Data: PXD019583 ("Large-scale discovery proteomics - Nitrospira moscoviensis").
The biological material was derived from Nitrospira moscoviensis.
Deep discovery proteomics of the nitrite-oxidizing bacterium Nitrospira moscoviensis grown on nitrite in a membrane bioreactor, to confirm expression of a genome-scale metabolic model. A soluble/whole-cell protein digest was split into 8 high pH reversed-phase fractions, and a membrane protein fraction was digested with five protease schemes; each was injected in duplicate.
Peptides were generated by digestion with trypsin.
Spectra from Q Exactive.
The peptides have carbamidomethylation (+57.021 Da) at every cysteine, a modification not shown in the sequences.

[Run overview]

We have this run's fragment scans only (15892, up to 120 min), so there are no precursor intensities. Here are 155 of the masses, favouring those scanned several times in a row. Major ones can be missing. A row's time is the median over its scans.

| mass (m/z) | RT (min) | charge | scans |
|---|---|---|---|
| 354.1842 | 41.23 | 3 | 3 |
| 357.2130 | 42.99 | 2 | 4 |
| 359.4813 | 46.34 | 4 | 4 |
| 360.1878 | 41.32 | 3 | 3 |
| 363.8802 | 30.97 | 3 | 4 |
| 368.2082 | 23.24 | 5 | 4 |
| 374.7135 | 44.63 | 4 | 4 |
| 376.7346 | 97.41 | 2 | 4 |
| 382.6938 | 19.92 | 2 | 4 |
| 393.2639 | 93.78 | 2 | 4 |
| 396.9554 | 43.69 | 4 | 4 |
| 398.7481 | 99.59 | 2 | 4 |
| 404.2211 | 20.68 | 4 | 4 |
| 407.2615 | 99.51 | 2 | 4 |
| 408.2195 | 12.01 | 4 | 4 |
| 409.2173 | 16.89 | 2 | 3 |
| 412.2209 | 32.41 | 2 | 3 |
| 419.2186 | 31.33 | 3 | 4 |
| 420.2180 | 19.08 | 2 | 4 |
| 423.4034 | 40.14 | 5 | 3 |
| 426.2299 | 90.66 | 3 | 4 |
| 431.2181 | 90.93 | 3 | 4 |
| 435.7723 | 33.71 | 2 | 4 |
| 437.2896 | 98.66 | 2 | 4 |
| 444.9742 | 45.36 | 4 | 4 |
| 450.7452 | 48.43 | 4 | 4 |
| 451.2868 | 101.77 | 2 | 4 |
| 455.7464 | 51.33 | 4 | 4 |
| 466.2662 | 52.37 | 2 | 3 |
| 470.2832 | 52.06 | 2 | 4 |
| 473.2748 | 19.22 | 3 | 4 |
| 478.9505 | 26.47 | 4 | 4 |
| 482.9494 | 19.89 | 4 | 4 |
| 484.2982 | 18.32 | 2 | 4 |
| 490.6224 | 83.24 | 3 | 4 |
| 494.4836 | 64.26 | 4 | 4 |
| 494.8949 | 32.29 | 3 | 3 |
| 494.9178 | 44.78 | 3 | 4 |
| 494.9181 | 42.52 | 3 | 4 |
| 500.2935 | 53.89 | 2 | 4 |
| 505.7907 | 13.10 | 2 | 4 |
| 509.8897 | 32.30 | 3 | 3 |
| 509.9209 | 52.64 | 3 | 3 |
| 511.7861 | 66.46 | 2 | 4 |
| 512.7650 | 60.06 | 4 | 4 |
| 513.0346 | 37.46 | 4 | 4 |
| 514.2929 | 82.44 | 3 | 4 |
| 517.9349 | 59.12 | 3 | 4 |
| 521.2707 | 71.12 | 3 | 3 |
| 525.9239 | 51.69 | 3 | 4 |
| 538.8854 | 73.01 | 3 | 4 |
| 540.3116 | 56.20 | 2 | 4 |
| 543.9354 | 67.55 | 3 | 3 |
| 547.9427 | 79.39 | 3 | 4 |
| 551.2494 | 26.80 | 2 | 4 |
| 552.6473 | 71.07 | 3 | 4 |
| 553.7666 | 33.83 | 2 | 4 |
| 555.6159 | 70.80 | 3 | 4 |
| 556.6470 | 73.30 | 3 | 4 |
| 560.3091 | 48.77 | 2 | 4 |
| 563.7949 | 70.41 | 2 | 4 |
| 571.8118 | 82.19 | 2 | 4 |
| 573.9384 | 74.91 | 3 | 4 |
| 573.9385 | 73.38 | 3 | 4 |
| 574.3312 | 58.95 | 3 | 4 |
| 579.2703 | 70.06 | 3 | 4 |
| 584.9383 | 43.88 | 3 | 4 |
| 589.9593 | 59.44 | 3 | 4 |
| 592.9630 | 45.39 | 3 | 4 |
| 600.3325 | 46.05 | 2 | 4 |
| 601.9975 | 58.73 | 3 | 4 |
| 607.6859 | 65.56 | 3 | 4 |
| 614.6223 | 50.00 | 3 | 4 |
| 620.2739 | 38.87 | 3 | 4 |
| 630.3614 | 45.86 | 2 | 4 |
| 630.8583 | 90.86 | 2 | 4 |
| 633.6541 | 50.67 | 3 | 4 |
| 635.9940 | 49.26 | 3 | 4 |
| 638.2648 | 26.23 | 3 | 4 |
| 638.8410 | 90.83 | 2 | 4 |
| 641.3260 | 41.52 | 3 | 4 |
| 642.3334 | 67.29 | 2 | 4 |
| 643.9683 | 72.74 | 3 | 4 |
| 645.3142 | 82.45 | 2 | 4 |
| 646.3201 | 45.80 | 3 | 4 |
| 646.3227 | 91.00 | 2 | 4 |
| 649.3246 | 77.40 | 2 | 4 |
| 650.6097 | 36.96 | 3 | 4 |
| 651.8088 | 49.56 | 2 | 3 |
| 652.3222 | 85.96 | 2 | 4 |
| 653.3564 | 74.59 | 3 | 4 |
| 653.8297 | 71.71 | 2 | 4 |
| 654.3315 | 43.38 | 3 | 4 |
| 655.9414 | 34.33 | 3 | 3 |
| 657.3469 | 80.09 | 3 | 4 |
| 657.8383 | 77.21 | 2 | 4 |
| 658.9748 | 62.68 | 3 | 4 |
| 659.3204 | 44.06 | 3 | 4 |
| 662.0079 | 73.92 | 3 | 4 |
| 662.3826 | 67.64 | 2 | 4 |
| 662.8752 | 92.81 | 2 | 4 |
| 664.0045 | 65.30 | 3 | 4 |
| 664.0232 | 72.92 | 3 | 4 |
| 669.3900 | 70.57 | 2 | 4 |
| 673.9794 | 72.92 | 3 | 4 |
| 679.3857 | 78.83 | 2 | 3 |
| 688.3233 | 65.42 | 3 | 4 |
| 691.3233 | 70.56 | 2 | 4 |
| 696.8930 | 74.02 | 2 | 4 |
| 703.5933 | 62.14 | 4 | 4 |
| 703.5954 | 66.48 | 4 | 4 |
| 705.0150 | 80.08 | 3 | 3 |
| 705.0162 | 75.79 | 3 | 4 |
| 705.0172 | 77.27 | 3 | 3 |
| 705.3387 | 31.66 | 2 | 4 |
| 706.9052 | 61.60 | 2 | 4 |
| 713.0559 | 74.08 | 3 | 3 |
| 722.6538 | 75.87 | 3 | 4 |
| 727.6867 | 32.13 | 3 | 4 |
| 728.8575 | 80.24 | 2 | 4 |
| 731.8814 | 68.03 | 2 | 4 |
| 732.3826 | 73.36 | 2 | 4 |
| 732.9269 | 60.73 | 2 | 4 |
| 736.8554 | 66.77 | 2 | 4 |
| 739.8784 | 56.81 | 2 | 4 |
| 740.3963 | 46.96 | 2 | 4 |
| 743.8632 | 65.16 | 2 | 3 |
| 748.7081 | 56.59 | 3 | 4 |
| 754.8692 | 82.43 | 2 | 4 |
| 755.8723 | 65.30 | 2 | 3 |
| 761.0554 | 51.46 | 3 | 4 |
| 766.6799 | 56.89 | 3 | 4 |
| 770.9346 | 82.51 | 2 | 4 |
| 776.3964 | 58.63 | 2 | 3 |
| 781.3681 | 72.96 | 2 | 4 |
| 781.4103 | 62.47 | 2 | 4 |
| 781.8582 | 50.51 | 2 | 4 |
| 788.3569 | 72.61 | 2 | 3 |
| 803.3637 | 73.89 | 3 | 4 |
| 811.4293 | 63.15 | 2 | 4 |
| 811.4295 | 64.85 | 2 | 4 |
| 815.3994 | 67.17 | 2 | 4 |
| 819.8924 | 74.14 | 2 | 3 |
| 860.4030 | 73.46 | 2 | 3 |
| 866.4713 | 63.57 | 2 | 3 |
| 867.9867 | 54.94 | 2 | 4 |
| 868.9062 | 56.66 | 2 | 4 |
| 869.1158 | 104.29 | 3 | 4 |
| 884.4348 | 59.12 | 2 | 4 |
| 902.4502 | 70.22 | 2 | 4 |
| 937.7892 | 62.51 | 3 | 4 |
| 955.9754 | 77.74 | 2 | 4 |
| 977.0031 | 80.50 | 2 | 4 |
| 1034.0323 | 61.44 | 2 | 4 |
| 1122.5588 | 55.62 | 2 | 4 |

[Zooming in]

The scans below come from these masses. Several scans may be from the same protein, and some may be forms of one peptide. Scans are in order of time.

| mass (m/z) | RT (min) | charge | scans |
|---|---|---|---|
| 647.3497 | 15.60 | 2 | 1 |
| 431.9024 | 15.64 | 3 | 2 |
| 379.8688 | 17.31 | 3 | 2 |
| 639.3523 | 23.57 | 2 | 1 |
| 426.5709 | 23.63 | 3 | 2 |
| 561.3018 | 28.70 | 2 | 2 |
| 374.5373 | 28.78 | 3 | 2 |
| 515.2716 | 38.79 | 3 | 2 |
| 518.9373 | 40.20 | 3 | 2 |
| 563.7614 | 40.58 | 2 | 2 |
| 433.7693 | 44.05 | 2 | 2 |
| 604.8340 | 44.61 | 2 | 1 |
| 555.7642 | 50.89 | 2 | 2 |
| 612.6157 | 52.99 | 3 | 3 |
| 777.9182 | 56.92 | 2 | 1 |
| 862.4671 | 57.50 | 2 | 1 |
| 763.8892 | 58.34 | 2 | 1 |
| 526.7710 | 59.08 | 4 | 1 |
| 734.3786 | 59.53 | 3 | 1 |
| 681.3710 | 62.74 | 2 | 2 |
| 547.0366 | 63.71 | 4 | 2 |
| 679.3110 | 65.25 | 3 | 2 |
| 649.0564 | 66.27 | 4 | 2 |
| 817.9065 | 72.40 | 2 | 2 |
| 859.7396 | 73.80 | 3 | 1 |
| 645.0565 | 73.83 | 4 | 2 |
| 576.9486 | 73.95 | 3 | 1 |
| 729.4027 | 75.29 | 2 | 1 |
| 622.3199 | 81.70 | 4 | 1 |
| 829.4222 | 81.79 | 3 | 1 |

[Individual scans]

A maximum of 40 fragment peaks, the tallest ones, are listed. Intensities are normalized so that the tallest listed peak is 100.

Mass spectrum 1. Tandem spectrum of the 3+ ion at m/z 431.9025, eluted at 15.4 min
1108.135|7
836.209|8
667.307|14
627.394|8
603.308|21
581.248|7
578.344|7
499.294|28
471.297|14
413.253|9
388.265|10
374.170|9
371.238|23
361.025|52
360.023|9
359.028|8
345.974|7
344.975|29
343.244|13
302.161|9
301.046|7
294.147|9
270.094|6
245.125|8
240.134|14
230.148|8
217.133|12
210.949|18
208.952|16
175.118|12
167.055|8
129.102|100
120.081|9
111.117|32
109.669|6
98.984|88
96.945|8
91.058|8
Rank 1: RTLQKPFEM[Oxidation]K (fairly high, 90%)
From: Signal transduction response regulator, receiver domain (NITMOv2_0172, A0A0K2G7M4)
Marked peaks: y2 = 294.147, y5 = 667.307, b3 = 371.238, b4 = 499.294, b5 = 627.394, y1-H2O = 129.102, y2-CH4SO = 230.148, y5-CH4SO = 603.308, a3 = 343.244, a4 = 471.297, imm. F = 120.081

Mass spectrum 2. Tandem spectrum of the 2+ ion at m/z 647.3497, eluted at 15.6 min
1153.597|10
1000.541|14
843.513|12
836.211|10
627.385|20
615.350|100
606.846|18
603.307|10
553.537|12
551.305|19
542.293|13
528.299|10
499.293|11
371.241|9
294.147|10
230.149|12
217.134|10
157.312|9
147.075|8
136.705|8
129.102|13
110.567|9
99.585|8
Same neutral mass as scan 1, in a different charge state and at about the same time. Shared peaks include that scan's b3, b4, b5 and y2.
Rank 1: RTLQKPFEM[Oxidation]K (fairly high, 90%)
From: Signal transduction response regulator, receiver domain (NITMOv2_0172, A0A0K2G7M4)
Marked peaks: y2 = 294.147, b3 = 371.241, b4 = 499.293, b5 = 627.385, b8 = 1000.541, y1-H2O = 129.102, y2-CH4SO = 230.149, y5-CH4SO = 603.307, prec-CH4SO^2 = 615.350

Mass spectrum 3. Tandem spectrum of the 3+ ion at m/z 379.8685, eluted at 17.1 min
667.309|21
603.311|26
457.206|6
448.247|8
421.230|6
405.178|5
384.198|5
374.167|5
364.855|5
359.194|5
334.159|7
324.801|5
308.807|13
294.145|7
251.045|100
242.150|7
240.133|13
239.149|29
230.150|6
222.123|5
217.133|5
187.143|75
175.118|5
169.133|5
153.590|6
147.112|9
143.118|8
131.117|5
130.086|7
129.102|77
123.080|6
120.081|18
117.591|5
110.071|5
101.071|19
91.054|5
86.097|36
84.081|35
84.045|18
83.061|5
Rank 1: TLQKPFEM[Oxidation]K (fairly high, 90%)
From: Signal transduction response regulator, receiver domain (NITMOv2_0172, A0A0K2G7M4)
Marked peaks: y1 = 147.112, y2 = 294.145, y5 = 667.309, y5^2 = 334.159, y1-H2O = 129.102, y1-NH3 = 130.086, y2-CH4SO = 230.150, y3-CH4SO = 359.194, y3-H2O = 405.178, y5-CH4SO = 603.311, a2 = 187.143, imm. E-H2O = 84.045, imm. K-NH3 = 84.081, imm. L/I = 86.097, imm. Q = 101.071, imm. F = 120.081

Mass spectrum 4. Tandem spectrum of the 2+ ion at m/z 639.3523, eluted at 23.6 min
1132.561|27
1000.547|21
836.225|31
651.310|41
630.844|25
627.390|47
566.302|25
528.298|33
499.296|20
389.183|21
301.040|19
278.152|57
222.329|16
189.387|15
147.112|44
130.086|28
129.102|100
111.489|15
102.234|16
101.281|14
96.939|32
Against scan 2, this peptide measures about 15.99 Da lighter. The peaks in common include that scan's b4, b5 and b8. Shifted by that mass: scan 2's y2 to 278.152.
Rank 1: RTLQKPFEMK (fairly high, 90%)
From: Signal transduction response regulator, receiver domain (NITMOv2_0172, A0A0K2G7M4)
Marked peaks: y1 = 147.112, y2 = 278.152, y5 = 651.310, b4 = 499.296, b5 = 627.390, b8 = 1000.547, b9^2 = 566.302, y1-H2O = 129.102, y1-NH3 = 130.086, y3-H2O = 389.183, prec-NH3^2 = 630.844

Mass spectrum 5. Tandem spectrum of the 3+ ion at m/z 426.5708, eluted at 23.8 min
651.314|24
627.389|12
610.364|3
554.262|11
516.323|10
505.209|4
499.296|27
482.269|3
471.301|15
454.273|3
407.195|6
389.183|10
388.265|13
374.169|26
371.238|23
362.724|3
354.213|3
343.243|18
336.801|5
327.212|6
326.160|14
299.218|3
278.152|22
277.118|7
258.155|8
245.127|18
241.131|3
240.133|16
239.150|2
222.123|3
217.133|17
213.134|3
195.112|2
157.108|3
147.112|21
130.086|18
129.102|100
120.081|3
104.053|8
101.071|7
The same neutral mass as scan 4, in a different charge state and at about the same time. The peaks in common include that scan's b4, b5, y1, y2 and y5.
Rank 1: RTLQKPFEMK (high, 99%)
From: Signal transduction response regulator, receiver domain (NITMOv2_0172, A0A0K2G7M4)
Marked peaks: y1 = 147.112, y2 = 278.152, y3 = 407.195, y4 = 554.262, y5 = 651.314, y5^2 = 326.160, b2 = 258.155, b3 = 371.238, b4 = 499.296, b5 = 627.389, b6^2 = 362.724, y1-H2O = 129.102, y1-NH3 = 130.086, y3-H2O = 389.183, b2-NH3 = 241.131, b3-NH3 = 354.213, b4-NH3 = 482.269, b5-NH3 = 610.364, a3 = 343.243, a4 = 471.301, int PF-CO = 217.133, int PF = 245.127, int FE = 277.118, int PFE = 374.169, int PFEM = 505.209, imm. Q = 101.071, imm. M = 104.053, imm. F = 120.081

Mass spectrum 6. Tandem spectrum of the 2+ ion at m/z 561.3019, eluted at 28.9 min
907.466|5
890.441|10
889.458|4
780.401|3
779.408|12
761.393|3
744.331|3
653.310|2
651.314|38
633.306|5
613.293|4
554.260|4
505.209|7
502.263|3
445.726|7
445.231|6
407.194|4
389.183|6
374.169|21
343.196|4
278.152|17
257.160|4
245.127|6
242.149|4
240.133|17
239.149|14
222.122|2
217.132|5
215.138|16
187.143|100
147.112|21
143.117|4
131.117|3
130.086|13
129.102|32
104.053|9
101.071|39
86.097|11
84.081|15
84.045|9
Compared with scan 3, the neutral mass is about 15.99 Da lighter. Recurring here: that scan's y1. Moved by the same mass: scan 3's y2 to 278.152, y5 to 651.314.
Rank 1: TLQKPFEMK (high, 99%)
From: Signal transduction response regulator, receiver domain (NITMOv2_0172, A0A0K2G7M4)
Marked peaks: y1 = 147.112, y2 = 278.152, y3 = 407.194, y4 = 554.260, y5 = 651.314, y6 = 779.408, y7 = 907.466, b2 = 215.138, b3 = 343.196, y1-H2O = 129.102, y1-NH3 = 130.086, y3-H2O = 389.183, y5-H2O = 633.306, y6-H2O = 761.393, y7-H2O = 889.458, y7-NH3 = 890.441, y7-H2O^2 = 445.231, y7-NH3^2 = 445.726, y8-NH3^2 = 502.263, a2 = 187.143, int PF-CO = 217.132, int LQ = 242.149, int PF = 245.127, int QK = 257.160, int PFE = 374.169, int PFEM = 505.209, imm. E-H2O = 84.045, imm. K-NH3 = 84.081, imm. L/I = 86.097, imm. Q = 101.071, imm. M = 104.053

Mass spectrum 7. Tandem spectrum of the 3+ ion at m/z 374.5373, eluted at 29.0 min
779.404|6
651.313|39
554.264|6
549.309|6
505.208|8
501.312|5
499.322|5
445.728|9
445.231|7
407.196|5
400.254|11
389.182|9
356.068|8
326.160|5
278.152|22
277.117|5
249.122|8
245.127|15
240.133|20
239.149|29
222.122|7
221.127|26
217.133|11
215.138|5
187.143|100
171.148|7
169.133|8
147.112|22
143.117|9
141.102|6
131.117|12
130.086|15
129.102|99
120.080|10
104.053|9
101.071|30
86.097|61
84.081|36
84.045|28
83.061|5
Same neutral mass as scan 6, at another charge and at about the same time. The peaks in common include that scan's b2, y1, y2, y3, y4, y5 and y6.
Rank 1: TLQKPFEMK (high, 99%)
From: Signal transduction response regulator, receiver domain (NITMOv2_0172, A0A0K2G7M4)
Marked peaks: y1 = 147.112, y2 = 278.152, y3 = 407.196, y4 = 554.264, y5 = 651.313, y5^2 = 326.160, y6 = 779.404, b2 = 215.138, y1-H2O = 129.102, y1-NH3 = 130.086, y3-H2O = 389.182, y7-H2O^2 = 445.231, a2 = 187.143, int PF-CO = 217.133, int PF = 245.127, int FE-CO = 249.122, int FE = 277.117, int PFEM = 505.208, imm. E-H2O = 84.045, imm. K-NH3 = 84.081, imm. L/I = 86.097, imm. Q = 101.071, imm. M = 104.053, imm. F = 120.080

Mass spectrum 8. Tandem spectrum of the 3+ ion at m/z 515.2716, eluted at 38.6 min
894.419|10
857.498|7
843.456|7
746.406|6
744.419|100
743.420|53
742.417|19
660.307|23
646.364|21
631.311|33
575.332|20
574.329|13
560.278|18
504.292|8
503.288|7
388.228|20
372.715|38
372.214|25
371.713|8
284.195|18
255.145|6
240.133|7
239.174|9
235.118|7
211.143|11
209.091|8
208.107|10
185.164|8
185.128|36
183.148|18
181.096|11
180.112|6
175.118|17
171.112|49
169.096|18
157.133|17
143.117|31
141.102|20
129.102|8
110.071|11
Rank 1: QPPILTPHPGEMAR (low, 60%)
From: Bifunctional NAD(P)H-hydrate repair enzyme (nnr, A0A0K2GIS6), if the peptide is right
Marked peaks: y1 = 175.118, y6 = 660.307, y8 = 894.419, b2-H2O = 208.107, b2-NH3 = 209.091, imm. H = 110.071

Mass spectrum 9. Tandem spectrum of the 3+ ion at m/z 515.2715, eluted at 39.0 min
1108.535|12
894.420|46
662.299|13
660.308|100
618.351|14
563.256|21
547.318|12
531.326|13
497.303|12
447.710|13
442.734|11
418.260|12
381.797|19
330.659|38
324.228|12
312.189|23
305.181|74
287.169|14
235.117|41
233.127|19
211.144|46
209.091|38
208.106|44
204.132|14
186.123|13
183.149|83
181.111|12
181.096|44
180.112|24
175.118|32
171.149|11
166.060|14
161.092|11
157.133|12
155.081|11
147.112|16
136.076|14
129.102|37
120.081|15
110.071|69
Rank 1: QPPILTPHPGEMAR (fairly high, 90%)
From: Bifunctional NAD(P)H-hydrate repair enzyme (nnr, A0A0K2GIS6)
Marked peaks: y1 = 175.118, y5 = 563.256, y6 = 660.308, y6^2 = 330.659, y8 = 894.420, y8^2 = 447.710, b2-H2O = 208.106, b2-NH3 = 209.091, b5-H2O = 531.326, int LTP = 312.189, int PIL = 324.228, imm. H = 110.071

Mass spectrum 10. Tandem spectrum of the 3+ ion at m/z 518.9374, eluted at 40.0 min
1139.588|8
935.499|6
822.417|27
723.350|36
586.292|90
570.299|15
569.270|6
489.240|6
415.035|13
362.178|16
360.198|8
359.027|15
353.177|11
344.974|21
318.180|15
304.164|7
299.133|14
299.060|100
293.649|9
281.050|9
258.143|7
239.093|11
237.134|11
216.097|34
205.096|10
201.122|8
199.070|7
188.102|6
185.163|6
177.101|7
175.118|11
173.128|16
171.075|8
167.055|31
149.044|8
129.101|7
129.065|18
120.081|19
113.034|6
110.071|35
Rank 1: TNTVGFIVHPEANR (high, 99%)
From: Large ribosomal subunit protein uL23 (rplW, A0A0K2G9I7)
Marked peaks: y1 = 175.118, y3 = 360.198, y4 = 489.240, y5 = 586.292, y5^2 = 293.649, y6 = 723.350, y6^2 = 362.178, y7 = 822.417, y8 = 935.499, y10 = 1139.588, y10^2 = 570.299, b2 = 216.097, y5-NH3 = 569.270, y6-H2O^2 = 353.177, b2-NH3 = 199.070, b3-H2O = 299.133, a2 = 188.102, int TV-CO = 173.128, int GF-CO = 177.101, int TV = 201.122, int GF = 205.096, int VH = 237.134, int TVG = 258.143, int VGF = 304.164, int GFI = 318.180, imm. H = 110.071, imm. F = 120.081

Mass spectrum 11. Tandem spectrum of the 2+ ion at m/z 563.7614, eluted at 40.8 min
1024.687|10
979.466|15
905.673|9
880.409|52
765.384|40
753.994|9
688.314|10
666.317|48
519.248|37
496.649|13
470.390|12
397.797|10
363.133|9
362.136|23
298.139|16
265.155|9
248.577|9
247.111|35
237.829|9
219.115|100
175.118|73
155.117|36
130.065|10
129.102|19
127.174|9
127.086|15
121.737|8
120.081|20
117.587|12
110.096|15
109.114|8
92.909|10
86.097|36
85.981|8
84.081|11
Rank 1: M[Oxidation]VDVFASADR (high, 99%)
From: Uncharacterized protein (NITMOv2_4221, A0A0K2GI29)
Marked peaks: y1 = 175.118, y5 = 519.248, y6 = 666.317, y7 = 765.384, y8 = 880.409, b2 = 247.111, b3 = 362.136, b3-CH4SO = 298.139, a2 = 219.115, imm. F = 120.081

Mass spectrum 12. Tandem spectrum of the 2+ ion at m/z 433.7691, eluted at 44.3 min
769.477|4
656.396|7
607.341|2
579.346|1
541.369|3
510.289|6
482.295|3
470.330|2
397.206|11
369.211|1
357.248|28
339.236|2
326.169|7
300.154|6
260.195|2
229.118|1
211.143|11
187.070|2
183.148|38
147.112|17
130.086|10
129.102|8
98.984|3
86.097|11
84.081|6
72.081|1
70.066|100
Rank 1: PLDALPIK (high, 99%)
From: Putative Quinol-cytochrome c reductase, FeS subunit, modulated with PRC-barrel (Modular protein) (NITMOv2_0734, A0A0K2G8A8)
Marked peaks: y1 = 147.112, y2 = 260.195, y3 = 357.248, y4 = 470.330, y5 = 541.369, y6 = 656.396, y7 = 769.477, b2 = 211.143, b3 = 326.169, b4 = 397.206, b5 = 510.289, b6 = 607.341, y1-H2O = 129.102, y1-NH3 = 130.086, y3-H2O = 339.236, a2 = 183.148, a4 = 369.211, a5 = 482.295, a6 = 579.346, int DA = 187.070, int LD = 229.118, int LDA = 300.154, imm. P = 70.066, imm. K-NH3 = 84.081, imm. L/I = 86.097

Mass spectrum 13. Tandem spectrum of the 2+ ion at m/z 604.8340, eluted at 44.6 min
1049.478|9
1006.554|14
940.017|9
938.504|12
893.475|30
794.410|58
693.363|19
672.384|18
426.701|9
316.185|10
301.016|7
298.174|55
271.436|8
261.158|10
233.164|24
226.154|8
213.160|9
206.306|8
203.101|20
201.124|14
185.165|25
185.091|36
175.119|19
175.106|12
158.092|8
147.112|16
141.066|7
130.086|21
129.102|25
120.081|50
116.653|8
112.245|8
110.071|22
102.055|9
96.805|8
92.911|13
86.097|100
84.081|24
Rank 1: TTLVTGSFVQR (high, 99%)
From: Bifunctional NAD(P)H-hydrate repair enzyme (nnr, A0A0K2GIS6)
Marked peaks: y1 = 175.119, y6 = 693.363, y7 = 794.410, y8 = 893.475, y9 = 1006.554, b2 = 203.101, b3 = 316.185, y1-NH3 = 158.092, b2-H2O = 185.091, b3-H2O = 298.174, a2 = 175.106, int LV-CO = 185.165, int VT = 201.124, int LV = 213.160, imm. L/I = 86.097, imm. F = 120.081

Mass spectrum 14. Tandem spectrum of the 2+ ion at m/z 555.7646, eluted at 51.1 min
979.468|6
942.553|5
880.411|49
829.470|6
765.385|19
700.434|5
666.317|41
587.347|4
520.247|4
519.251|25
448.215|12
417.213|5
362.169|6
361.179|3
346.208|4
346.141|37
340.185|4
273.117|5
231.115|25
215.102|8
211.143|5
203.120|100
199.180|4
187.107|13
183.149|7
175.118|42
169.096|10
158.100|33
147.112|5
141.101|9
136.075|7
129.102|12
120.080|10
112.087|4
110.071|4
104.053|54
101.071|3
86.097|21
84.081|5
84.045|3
Relative to scan 11, this peptide measures about 15.99 Da lighter. Shared peaks include scan 11's y1, y5, y6, y7 and y8. Shifted by that mass: scan 11's b2 to 231.115, b3 to 346.141.
Rank 1: MVDVFASADR (high, 99%)
From: Uncharacterized protein (NITMOv2_4221, A0A0K2GI29)
Marked peaks: y1 = 175.118, y3 = 361.179, y4 = 448.215, y5 = 519.251, y6 = 666.317, y7 = 765.385, y8 = 880.411, b2 = 231.115, b3 = 346.141, y2-NH3 = 273.117, a2 = 203.120, int VD-CO = 187.107, int VD = 215.102, int DVF = 362.169, imm. M = 104.053, imm. R-NH3 = 112.087, imm. F = 120.080

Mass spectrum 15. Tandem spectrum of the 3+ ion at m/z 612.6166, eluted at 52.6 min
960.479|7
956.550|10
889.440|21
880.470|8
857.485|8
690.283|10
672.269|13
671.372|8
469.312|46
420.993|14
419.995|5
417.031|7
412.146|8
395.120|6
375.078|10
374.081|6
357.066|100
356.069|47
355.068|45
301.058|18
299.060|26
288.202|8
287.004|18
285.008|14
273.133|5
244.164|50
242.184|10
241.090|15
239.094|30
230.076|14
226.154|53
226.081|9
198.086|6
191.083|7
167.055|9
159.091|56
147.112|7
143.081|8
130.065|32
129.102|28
Rank 1: QNEGFNWASMSDPKPK (fairly high, 90%)
From: Putative dihem cytochrome c (NITMOv2_0741, A0A0K2G990)
Marked peaks: y1 = 147.112, y2 = 244.164, y4 = 469.312, y6 = 671.372, y8 = 889.440, y9 = 960.479, b6 = 690.283, y1-H2O = 129.102, y2-H2O = 226.154, b2-NH3 = 226.081, b4-NH3 = 412.146, b6-H2O = 672.269, imm. W = 159.091

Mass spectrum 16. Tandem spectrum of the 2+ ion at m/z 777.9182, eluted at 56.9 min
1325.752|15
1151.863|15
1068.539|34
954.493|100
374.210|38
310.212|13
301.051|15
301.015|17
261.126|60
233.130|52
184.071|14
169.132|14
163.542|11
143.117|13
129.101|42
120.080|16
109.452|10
Rank 1: M[Oxidation]ILLNPGPVNVSER (fairly high, 90%)
From: 2-aminoethylphosphonate--pyruvate transaminase (phnW, A0A0K2G858)
Marked peaks: y9 = 954.493, y10 = 1068.539, b2 = 261.126, b3 = 374.210, b3-CH4SO = 310.212, a2 = 233.130

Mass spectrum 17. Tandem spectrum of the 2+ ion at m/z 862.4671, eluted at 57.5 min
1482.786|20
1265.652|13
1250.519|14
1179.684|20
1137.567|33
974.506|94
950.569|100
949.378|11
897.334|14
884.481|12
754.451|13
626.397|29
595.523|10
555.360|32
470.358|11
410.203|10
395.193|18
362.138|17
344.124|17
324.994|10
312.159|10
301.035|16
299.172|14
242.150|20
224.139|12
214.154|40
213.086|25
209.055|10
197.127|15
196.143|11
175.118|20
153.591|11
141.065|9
Rank 1: unidentified

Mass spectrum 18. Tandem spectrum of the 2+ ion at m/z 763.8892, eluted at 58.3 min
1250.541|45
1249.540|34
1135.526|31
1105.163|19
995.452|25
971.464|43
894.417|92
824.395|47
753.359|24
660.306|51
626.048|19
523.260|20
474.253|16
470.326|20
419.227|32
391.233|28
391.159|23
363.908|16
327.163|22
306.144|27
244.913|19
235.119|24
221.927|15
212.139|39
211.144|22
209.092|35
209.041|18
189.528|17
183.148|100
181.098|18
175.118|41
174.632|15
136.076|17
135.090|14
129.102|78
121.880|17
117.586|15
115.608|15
Against scan 9, the neutral mass is about 17.03 Da lighter. The peaks in common include scan 9's y1, y6 and y8.
Rank 1: [Gln->pyro-Glu]-QPPILTPHPGEMAR (fairly high, 90%)
From: Bifunctional NAD(P)H-hydrate repair enzyme (nnr, A0A0K2GIS6)
Marked peaks: y1 = 175.118, y6 = 660.306, y8 = 894.417, b2 = 209.092, b3 = 306.144, b4 = 419.227, b9-NH3^2 = 474.253, a2 = 181.098, a4 = 391.233

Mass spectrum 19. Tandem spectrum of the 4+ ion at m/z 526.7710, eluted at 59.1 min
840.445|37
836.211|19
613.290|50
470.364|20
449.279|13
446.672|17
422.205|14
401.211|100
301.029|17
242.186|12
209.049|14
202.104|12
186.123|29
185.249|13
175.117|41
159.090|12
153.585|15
Rank 1: LGVSELKYDWTAKPDPER (low, 60%)
From: 2-aminoethylphosphonate--pyruvate transaminase (phnW, A0A0K2G858), if the peptide is right
Marked peaks: y1 = 175.117, y3 = 401.211, y5 = 613.290, a3 = 242.186, imm. W = 159.090

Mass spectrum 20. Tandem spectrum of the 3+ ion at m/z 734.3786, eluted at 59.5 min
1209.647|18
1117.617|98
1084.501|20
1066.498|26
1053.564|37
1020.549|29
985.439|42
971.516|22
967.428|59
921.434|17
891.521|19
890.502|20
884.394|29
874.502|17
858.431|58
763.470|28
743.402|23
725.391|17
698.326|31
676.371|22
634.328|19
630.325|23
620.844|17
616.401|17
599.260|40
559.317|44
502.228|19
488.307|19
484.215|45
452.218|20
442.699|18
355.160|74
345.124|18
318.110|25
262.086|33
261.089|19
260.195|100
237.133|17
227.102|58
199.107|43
Rank 1: M[Oxidation]NTVHVGETVPEQFKLDLK (high, 99%)
From: Bacterioferritin (bfrB, A0A0K2G8K8)
Marked peaks: y2 = 260.195, y4 = 488.307, y5 = 616.401, y6 = 763.470, y7 = 891.521, y9 = 1117.617, y9^2 = 559.317, b2 = 262.086, b5 = 599.260, b6 = 698.326, b8 = 884.394, b8^2 = 442.699, b9 = 985.439, b10 = 1084.501, y7-NH3 = 874.502, y13-H2O^2 = 743.402, b3-H2O = 345.124, b6-CH4SO = 634.328, b9-H2O = 967.428, b9-H2O^2 = 484.215, b10-H2O = 1066.498, int PE-CO = 199.107, int PE = 227.102, int VH = 237.133, int PEQ = 355.160, int PEQF = 502.228, int PEQFK = 630.325

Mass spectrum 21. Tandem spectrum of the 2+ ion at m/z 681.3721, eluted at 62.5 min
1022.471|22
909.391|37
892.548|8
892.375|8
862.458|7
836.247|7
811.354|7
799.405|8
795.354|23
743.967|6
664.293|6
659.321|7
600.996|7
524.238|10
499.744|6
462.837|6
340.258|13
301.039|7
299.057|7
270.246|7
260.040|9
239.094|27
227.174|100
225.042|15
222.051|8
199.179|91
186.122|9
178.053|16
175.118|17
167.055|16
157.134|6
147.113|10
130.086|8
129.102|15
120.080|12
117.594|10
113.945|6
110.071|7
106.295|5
Rank 1: ILIINN[Deamidated]GVYGER (fairly high, 90%)
From: 2-aminoethylphosphonate--pyruvate transaminase (phnW, A0A0K2G858)
Marked peaks: y1 = 175.118, y4 = 524.238, y7 = 795.354, y8 = 909.391, y9 = 1022.471, b2 = 227.174, b3 = 340.258, y8-NH3 = 892.375, a2 = 199.179

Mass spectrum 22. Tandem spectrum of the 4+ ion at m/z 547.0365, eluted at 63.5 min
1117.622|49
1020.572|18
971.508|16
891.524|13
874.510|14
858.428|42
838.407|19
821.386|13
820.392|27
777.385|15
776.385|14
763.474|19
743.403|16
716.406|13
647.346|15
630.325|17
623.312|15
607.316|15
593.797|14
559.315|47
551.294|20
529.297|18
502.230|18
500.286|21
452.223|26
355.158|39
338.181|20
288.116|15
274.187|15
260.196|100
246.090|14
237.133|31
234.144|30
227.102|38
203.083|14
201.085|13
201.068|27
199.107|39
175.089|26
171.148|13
Against scan 20, this peptide measures about 16.00 Da lighter. The peaks in common include scan 20's y2, y6, y7, y9 and y9^2. Shifted by that mass: that scan's b2 to 246.090.
Rank 1: MNTVHVGETVPEQFKLDLK (fairly high, 90%)
From: Bacterioferritin (bfrB, A0A0K2G8K8)
Marked peaks: y2 = 260.196, y6 = 763.474, y7 = 891.524, y8 = 1020.572, y9 = 1117.622, y9^2 = 559.315, y17^3 = 647.346, b2 = 246.090, y7-NH3 = 874.510, y13-H2O^2 = 743.403, int GET = 288.116, int TVH = 338.181, int PEQ = 355.158, int NTVH = 452.223, int PEQF = 502.230, int PEQFK = 630.325

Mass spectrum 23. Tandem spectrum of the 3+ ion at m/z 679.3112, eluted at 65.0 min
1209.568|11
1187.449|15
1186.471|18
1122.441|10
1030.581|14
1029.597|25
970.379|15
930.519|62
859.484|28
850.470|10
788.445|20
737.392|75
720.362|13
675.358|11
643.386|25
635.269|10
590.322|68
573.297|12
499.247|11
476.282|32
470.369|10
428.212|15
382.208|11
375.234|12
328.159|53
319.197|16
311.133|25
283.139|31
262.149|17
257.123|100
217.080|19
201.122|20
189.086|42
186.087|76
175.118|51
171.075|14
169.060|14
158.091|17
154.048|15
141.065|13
Rank 1: SEM[Oxidation]STFKDEDIFNTISR (high, 99%)
From: Putative dihem cytochrome c (NITMOv2_0741, A0A0K2G990)
Marked peaks: y1 = 175.118, y2 = 262.149, y3 = 375.234, y4 = 476.282, y5 = 590.322, y6 = 737.392, y7 = 850.470, y10 = 1209.568, b2 = 217.080, y1-NH3 = 158.091, y5-NH3 = 573.297, y6-NH3 = 720.362, a2 = 189.086
Probable second peptide in the scan: ANAAVAALNELATK, 2+, precursor 678.88. Ions: b2 = 186.087, b3 = 257.123, y3 = 319.197, b4 = 328.159, y7 = 788.445, y8 = 859.484, y9 = 930.519

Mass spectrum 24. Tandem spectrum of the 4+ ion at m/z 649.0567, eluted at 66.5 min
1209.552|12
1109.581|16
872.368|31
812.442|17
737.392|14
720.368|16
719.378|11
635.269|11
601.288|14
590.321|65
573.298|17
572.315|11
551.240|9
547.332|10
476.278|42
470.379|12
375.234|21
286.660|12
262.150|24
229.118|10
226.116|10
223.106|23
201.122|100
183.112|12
Compared with scan 23, this peptide measures about 557.29 Da heavier. The peaks in common include that scan's y2, y3, y4, y5, y6 and y10.
Rank 1: DLSNKSEM[Oxidation]STFKDEDIFNTISR (fairly high, 90%)
From: Putative dihem cytochrome c (NITMOv2_0741, A0A0K2G990)
Marked peaks: y2 = 262.150, y3 = 375.234, y4 = 476.278, y5 = 590.321, y6 = 737.392, y10 = 1209.552, b2 = 229.118, b15^2 = 872.368, y5-H2O = 572.315, y5-NH3 = 573.298, y5-H2O^2 = 286.660, y6-H2O = 719.378, y6-NH3 = 720.368, a2 = 201.122

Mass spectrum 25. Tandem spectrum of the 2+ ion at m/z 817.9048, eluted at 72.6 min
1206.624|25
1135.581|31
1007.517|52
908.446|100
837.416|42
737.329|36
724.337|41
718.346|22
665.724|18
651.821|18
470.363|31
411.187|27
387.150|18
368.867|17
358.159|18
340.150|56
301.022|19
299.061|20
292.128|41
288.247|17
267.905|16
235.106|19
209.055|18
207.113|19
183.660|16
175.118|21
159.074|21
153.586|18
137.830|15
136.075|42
Rank 1: ELDAAQVALNNFSSR (high, 99%)
From: Putative dihem cytochrome c (NITMOv2_0741, A0A0K2G990)
Marked peaks: y1 = 175.118, y6 = 724.337, y7 = 837.416, y8 = 908.446, y9 = 1007.517, y10 = 1135.581, y11 = 1206.624, b3 = 358.159, b3-H2O = 340.150, b4-H2O = 411.187, int FS-CO = 207.113, int FS = 235.106

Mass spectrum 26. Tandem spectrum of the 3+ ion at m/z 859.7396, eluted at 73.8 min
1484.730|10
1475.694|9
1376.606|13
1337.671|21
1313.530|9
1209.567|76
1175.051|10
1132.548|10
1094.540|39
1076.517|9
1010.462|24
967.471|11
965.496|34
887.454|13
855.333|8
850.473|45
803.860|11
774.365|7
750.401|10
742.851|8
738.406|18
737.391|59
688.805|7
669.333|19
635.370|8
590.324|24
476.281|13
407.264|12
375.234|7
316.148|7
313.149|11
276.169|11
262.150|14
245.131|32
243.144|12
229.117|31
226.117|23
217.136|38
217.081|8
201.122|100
Compared with scan 24, the neutral mass is about 16.00 Da lighter. The peaks in common include that scan's b2, y2, y3, y4, y5, y6 and y10.
Rank 1: DLSNKSEMSTFKDEDIFNTISR (high, 99%)
From: Putative dihem cytochrome c (NITMOv2_0741, A0A0K2G990)
Marked peaks: y2 = 262.150, y3 = 375.234, y4 = 476.281, y5 = 590.324, y6 = 737.391, y7 = 850.473, y8 = 965.496, y9 = 1094.540, y10 = 1209.567, y11 = 1337.671, y11^2 = 669.333, y12 = 1484.730, y17^2 = 1010.462, y20^2 = 1175.051, b2 = 229.117, b3 = 316.148, b7 = 774.365, y9-H2O = 1076.517, a2 = 201.122, int SE = 217.081, int NK = 243.144, int FK = 276.169
Probable second peptide in the scan: IMVDENMHDIDFLK, 2+, precursor 860.40. Ions: b2 = 245.131, y3 = 407.264, y5 = 635.370, y6 = 750.401, y7 = 887.454, y11 = 1376.606

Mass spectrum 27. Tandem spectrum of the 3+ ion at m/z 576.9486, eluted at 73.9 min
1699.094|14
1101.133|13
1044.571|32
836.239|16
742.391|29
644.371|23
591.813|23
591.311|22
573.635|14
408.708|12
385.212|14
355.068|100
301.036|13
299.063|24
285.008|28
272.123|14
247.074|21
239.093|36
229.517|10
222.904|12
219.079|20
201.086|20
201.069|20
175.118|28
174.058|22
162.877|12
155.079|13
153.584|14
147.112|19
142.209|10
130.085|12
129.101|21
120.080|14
Rank 1: MDPGFHGETLQDLIR (fairly high, 90%)
From: AMP-dependent synthetase and ligase (NITMOv2_2743, A0A0K2GDX8)
Marked peaks: y1 = 175.118, y5 = 644.371, y9 = 1044.571, y10^2 = 591.311, b2 = 247.074, a2 = 219.079, imm. F = 120.080, y10^2 13C = 591.813

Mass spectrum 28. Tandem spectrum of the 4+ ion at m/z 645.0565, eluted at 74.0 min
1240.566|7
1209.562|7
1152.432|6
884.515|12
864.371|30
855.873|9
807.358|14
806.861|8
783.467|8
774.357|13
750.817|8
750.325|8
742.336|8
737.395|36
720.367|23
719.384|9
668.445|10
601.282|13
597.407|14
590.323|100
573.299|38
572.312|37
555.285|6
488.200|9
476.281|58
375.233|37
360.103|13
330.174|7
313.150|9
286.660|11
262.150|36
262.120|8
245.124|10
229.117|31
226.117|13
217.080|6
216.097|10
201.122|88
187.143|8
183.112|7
The same neutral mass as scan 26, at another charge and at about the same time. The peaks in common include that scan's b2, b7, y2, y3, y4, y5, y6 and y10.
Rank 1: DLSNKSEMSTFKDEDIFNTISR (high, 99%)
From: Putative dihem cytochrome c (NITMOv2_0741, A0A0K2G990)
Marked peaks: y2 = 262.150, y3 = 375.233, y4 = 476.281, y5 = 590.323, y6 = 737.395, y10 = 1209.562, b2 = 229.117, b7 = 774.357, b13^2 = 742.336, b14^2 = 806.861, b15^2 = 864.371, y2-NH3 = 245.124, y5-H2O = 572.312, y5-NH3 = 573.299, y5-H2O^2 = 286.660, y6-H2O = 719.384, y6-NH3 = 720.367, a2 = 201.122, int NT = 216.097, int SE = 217.080, int SNK = 330.174, int DED = 360.103, int KDED = 488.200, b14^2 13C = 807.358

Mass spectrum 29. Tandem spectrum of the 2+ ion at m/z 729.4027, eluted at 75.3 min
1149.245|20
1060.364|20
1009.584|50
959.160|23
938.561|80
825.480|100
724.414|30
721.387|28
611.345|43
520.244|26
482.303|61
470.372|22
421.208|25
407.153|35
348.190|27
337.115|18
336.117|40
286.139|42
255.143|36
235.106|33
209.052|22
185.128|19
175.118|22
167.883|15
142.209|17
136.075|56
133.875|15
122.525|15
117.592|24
Rank 1: LGDYAITLEPLPR (high, 99%)
From: AMP-dependent synthetase and ligase (NITMOv2_2743, A0A0K2GDX8)
Marked peaks: y1 = 175.118, y4 = 482.303, y5 = 611.345, y7 = 825.480, y8 = 938.561, b3 = 286.139, b5 = 520.244, y2-NH3 = 255.143, int AI = 185.128, int YA = 235.106, int GDY = 336.117, int YAI = 348.190, int GDYA = 407.153, imm. Y = 136.075

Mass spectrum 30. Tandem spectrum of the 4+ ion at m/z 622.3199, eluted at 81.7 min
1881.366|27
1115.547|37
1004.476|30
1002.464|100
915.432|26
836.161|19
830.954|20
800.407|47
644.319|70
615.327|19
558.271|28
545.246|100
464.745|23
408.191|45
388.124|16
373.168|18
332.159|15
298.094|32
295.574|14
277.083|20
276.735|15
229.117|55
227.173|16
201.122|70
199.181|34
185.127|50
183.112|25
Rank 1: LDLKAEQEM[Oxidation]LALLSDGVVHCTK (fairly high, 90%)
From: Bacterioferritin (bfrB, A0A0K2G8K8)
Marked peaks: y3 = 408.191, y4 = 545.246, y5 = 644.319, y7 = 800.407, y8 = 915.432, y9 = 1002.464, y10 = 1115.547, y10^2 = 558.271, b2 = 229.117, a2 = 201.122, int LA = 185.127, int LL-CO = 199.181, int LL = 227.173, int EM[Oxidation] = 277.083, int HC = 298.094, int LSDG = 373.168

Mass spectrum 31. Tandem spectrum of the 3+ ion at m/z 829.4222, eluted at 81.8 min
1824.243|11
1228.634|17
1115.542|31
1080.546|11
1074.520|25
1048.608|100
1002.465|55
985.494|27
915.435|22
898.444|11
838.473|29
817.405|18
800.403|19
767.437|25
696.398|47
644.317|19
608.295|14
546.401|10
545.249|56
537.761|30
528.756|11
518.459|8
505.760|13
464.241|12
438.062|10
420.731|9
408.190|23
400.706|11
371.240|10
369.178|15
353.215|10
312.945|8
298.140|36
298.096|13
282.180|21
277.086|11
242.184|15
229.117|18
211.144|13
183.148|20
The same neutral mass as scan 30, in a different charge state and at about the same time. Shared peaks include that scan's b2, y3, y4, y5, y7, y8, y9 and y10.
Rank 1: LDLKAEQEM[Oxidation]LALLSDGVVHCTK (high, 99%)
From: Bacterioferritin (bfrB, A0A0K2G8K8)
Marked peaks: y3 = 408.190, y4 = 545.249, y5 = 644.317, y7 = 800.403, y7^2 = 400.706, y8 = 915.435, y9 = 1002.465, y10 = 1115.542, y11 = 1228.634, b2 = 229.117, b8^2 = 464.241, b9 = 1074.520, b9^2 = 537.761, b9-H2O^2 = 528.756, int LK = 242.184, int EM[Oxidation] = 277.086, int HC = 298.096

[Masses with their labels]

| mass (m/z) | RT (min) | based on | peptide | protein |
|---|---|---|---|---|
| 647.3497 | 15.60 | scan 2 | RTLQKPFEM[Oxidation]K | Signal transduction response regulator, receiver domain (A0A0K2G7M4) |
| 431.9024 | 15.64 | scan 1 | RTLQKPFEM[Oxidation]K | Signal transduction response regulator, receiver domain (A0A0K2G7M4) |
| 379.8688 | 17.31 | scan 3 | TLQKPFEM[Oxidation]K | Signal transduction response regulator, receiver domain (A0A0K2G7M4) |
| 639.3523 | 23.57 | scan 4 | RTLQKPFEMK | Signal transduction response regulator, receiver domain (A0A0K2G7M4) |
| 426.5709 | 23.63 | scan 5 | RTLQKPFEMK | Signal transduction response regulator, receiver domain (A0A0K2G7M4) |
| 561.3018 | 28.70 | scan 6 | TLQKPFEMK | Signal transduction response regulator, receiver domain (A0A0K2G7M4) |
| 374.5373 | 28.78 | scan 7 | TLQKPFEMK | Signal transduction response regulator, receiver domain (A0A0K2G7M4) |
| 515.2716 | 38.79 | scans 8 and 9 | QPPILTPHPGEMAR | nnr |
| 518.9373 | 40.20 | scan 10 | TNTVGFIVHPEANR | rplW |
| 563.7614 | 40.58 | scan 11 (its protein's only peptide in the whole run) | M[Oxidation]VDVFASADR | Uncharacterized protein (A0A0K2GI29) (rests on one peptide) |
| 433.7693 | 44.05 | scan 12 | PLDALPIK | Putative Quinol-cytochrome c reductase, FeS subunit, modulated with PRC-barrel (Modular protein) (A0A0K2G8A8) |
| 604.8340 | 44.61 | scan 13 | TTLVTGSFVQR | nnr |
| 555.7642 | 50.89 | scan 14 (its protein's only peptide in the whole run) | MVDVFASADR | Uncharacterized protein (A0A0K2GI29) (rests on one peptide) |
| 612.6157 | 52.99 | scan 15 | QNEGFNWASMSDPKPK | Putative dihem cytochrome c (A0A0K2G990) |
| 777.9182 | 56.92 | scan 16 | M[Oxidation]ILLNPGPVNVSER | phnW |
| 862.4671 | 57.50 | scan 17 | no label | - |
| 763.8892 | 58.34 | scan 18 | [Gln->pyro-Glu]-QPPILTPHPGEMAR | nnr |
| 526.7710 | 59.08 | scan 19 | LGVSELKYDWTAKPDPER (uncertain) | phnW, if the peptide is right |
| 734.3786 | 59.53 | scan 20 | M[Oxidation]NTVHVGETVPEQFKLDLK | bfrB |
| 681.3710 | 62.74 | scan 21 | ILIINN[Deamidated]GVYGER | phnW |
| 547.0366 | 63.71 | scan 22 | MNTVHVGETVPEQFKLDLK | bfrB |
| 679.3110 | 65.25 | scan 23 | SEM[Oxidation]STFKDEDIFNTISR | Putative dihem cytochrome c (A0A0K2G990) |
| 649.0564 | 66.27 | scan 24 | DLSNKSEM[Oxidation]STFKDEDIFNTISR | Putative dihem cytochrome c (A0A0K2G990) |
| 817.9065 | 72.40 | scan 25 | ELDAAQVALNNFSSR | Putative dihem cytochrome c (A0A0K2G990) |
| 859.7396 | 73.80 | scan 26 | DLSNKSEMSTFKDEDIFNTISR | Putative dihem cytochrome c (A0A0K2G990) |
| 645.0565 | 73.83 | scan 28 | DLSNKSEMSTFKDEDIFNTISR | Putative dihem cytochrome c (A0A0K2G990) |
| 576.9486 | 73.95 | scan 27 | MDPGFHGETLQDLIR | AMP-dependent synthetase and ligase (A0A0K2GDX8) |
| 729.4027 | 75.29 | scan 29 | LGDYAITLEPLPR | AMP-dependent synthetase and ligase (A0A0K2GDX8) |
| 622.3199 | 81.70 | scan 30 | LDLKAEQEM[Oxidation]LALLSDGVVHCTK | bfrB |
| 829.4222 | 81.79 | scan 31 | LDLKAEQEM[Oxidation]LALLSDGVVHCTK | bfrB |

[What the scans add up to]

- Scans 1, 2, 3, 4, 5, 6 and 7: 2 peptides of Signal transduction response regulator, receiver domain (NITMOv2_0172, A0A0K2G7M4). These scans cover residues 102-111 of its 123 residues.
- Scans 9, 13 and 18: 2 peptides of Bifunctional NAD(P)H-hydrate repair enzyme (nnr, A0A0K2GIS6). These scans cover residues 227-237 and 381-394 of its 518 residues. Scan 8 may belong here too.
- Scans 15, 23, 24, 25, 26 and 28: 4 peptides of Putative dihem cytochrome c (NITMOv2_0741, A0A0K2G990). These scans cover residues 52-89 and 203-217 of its 333 residues.
- Scans 16 and 21: 2 peptides of 2-aminoethylphosphonate--pyruvate transaminase (phnW, A0A0K2G858). These scans cover residues 1-14 and 81-92 of its 360 residues. Scan 19 may belong here too.
- Scans 20, 22, 30 and 31: 2 peptides of Bacterioferritin (bfrB, A0A0K2G8K8). These scans cover residues 74-110 of its 158 residues.
- Scans 27 and 29: 2 peptides of AMP-dependent synthetase and ligase (NITMOv2_2743, A0A0K2GDX8). These scans cover residues 1-15 and 518-530 of its 900 residues.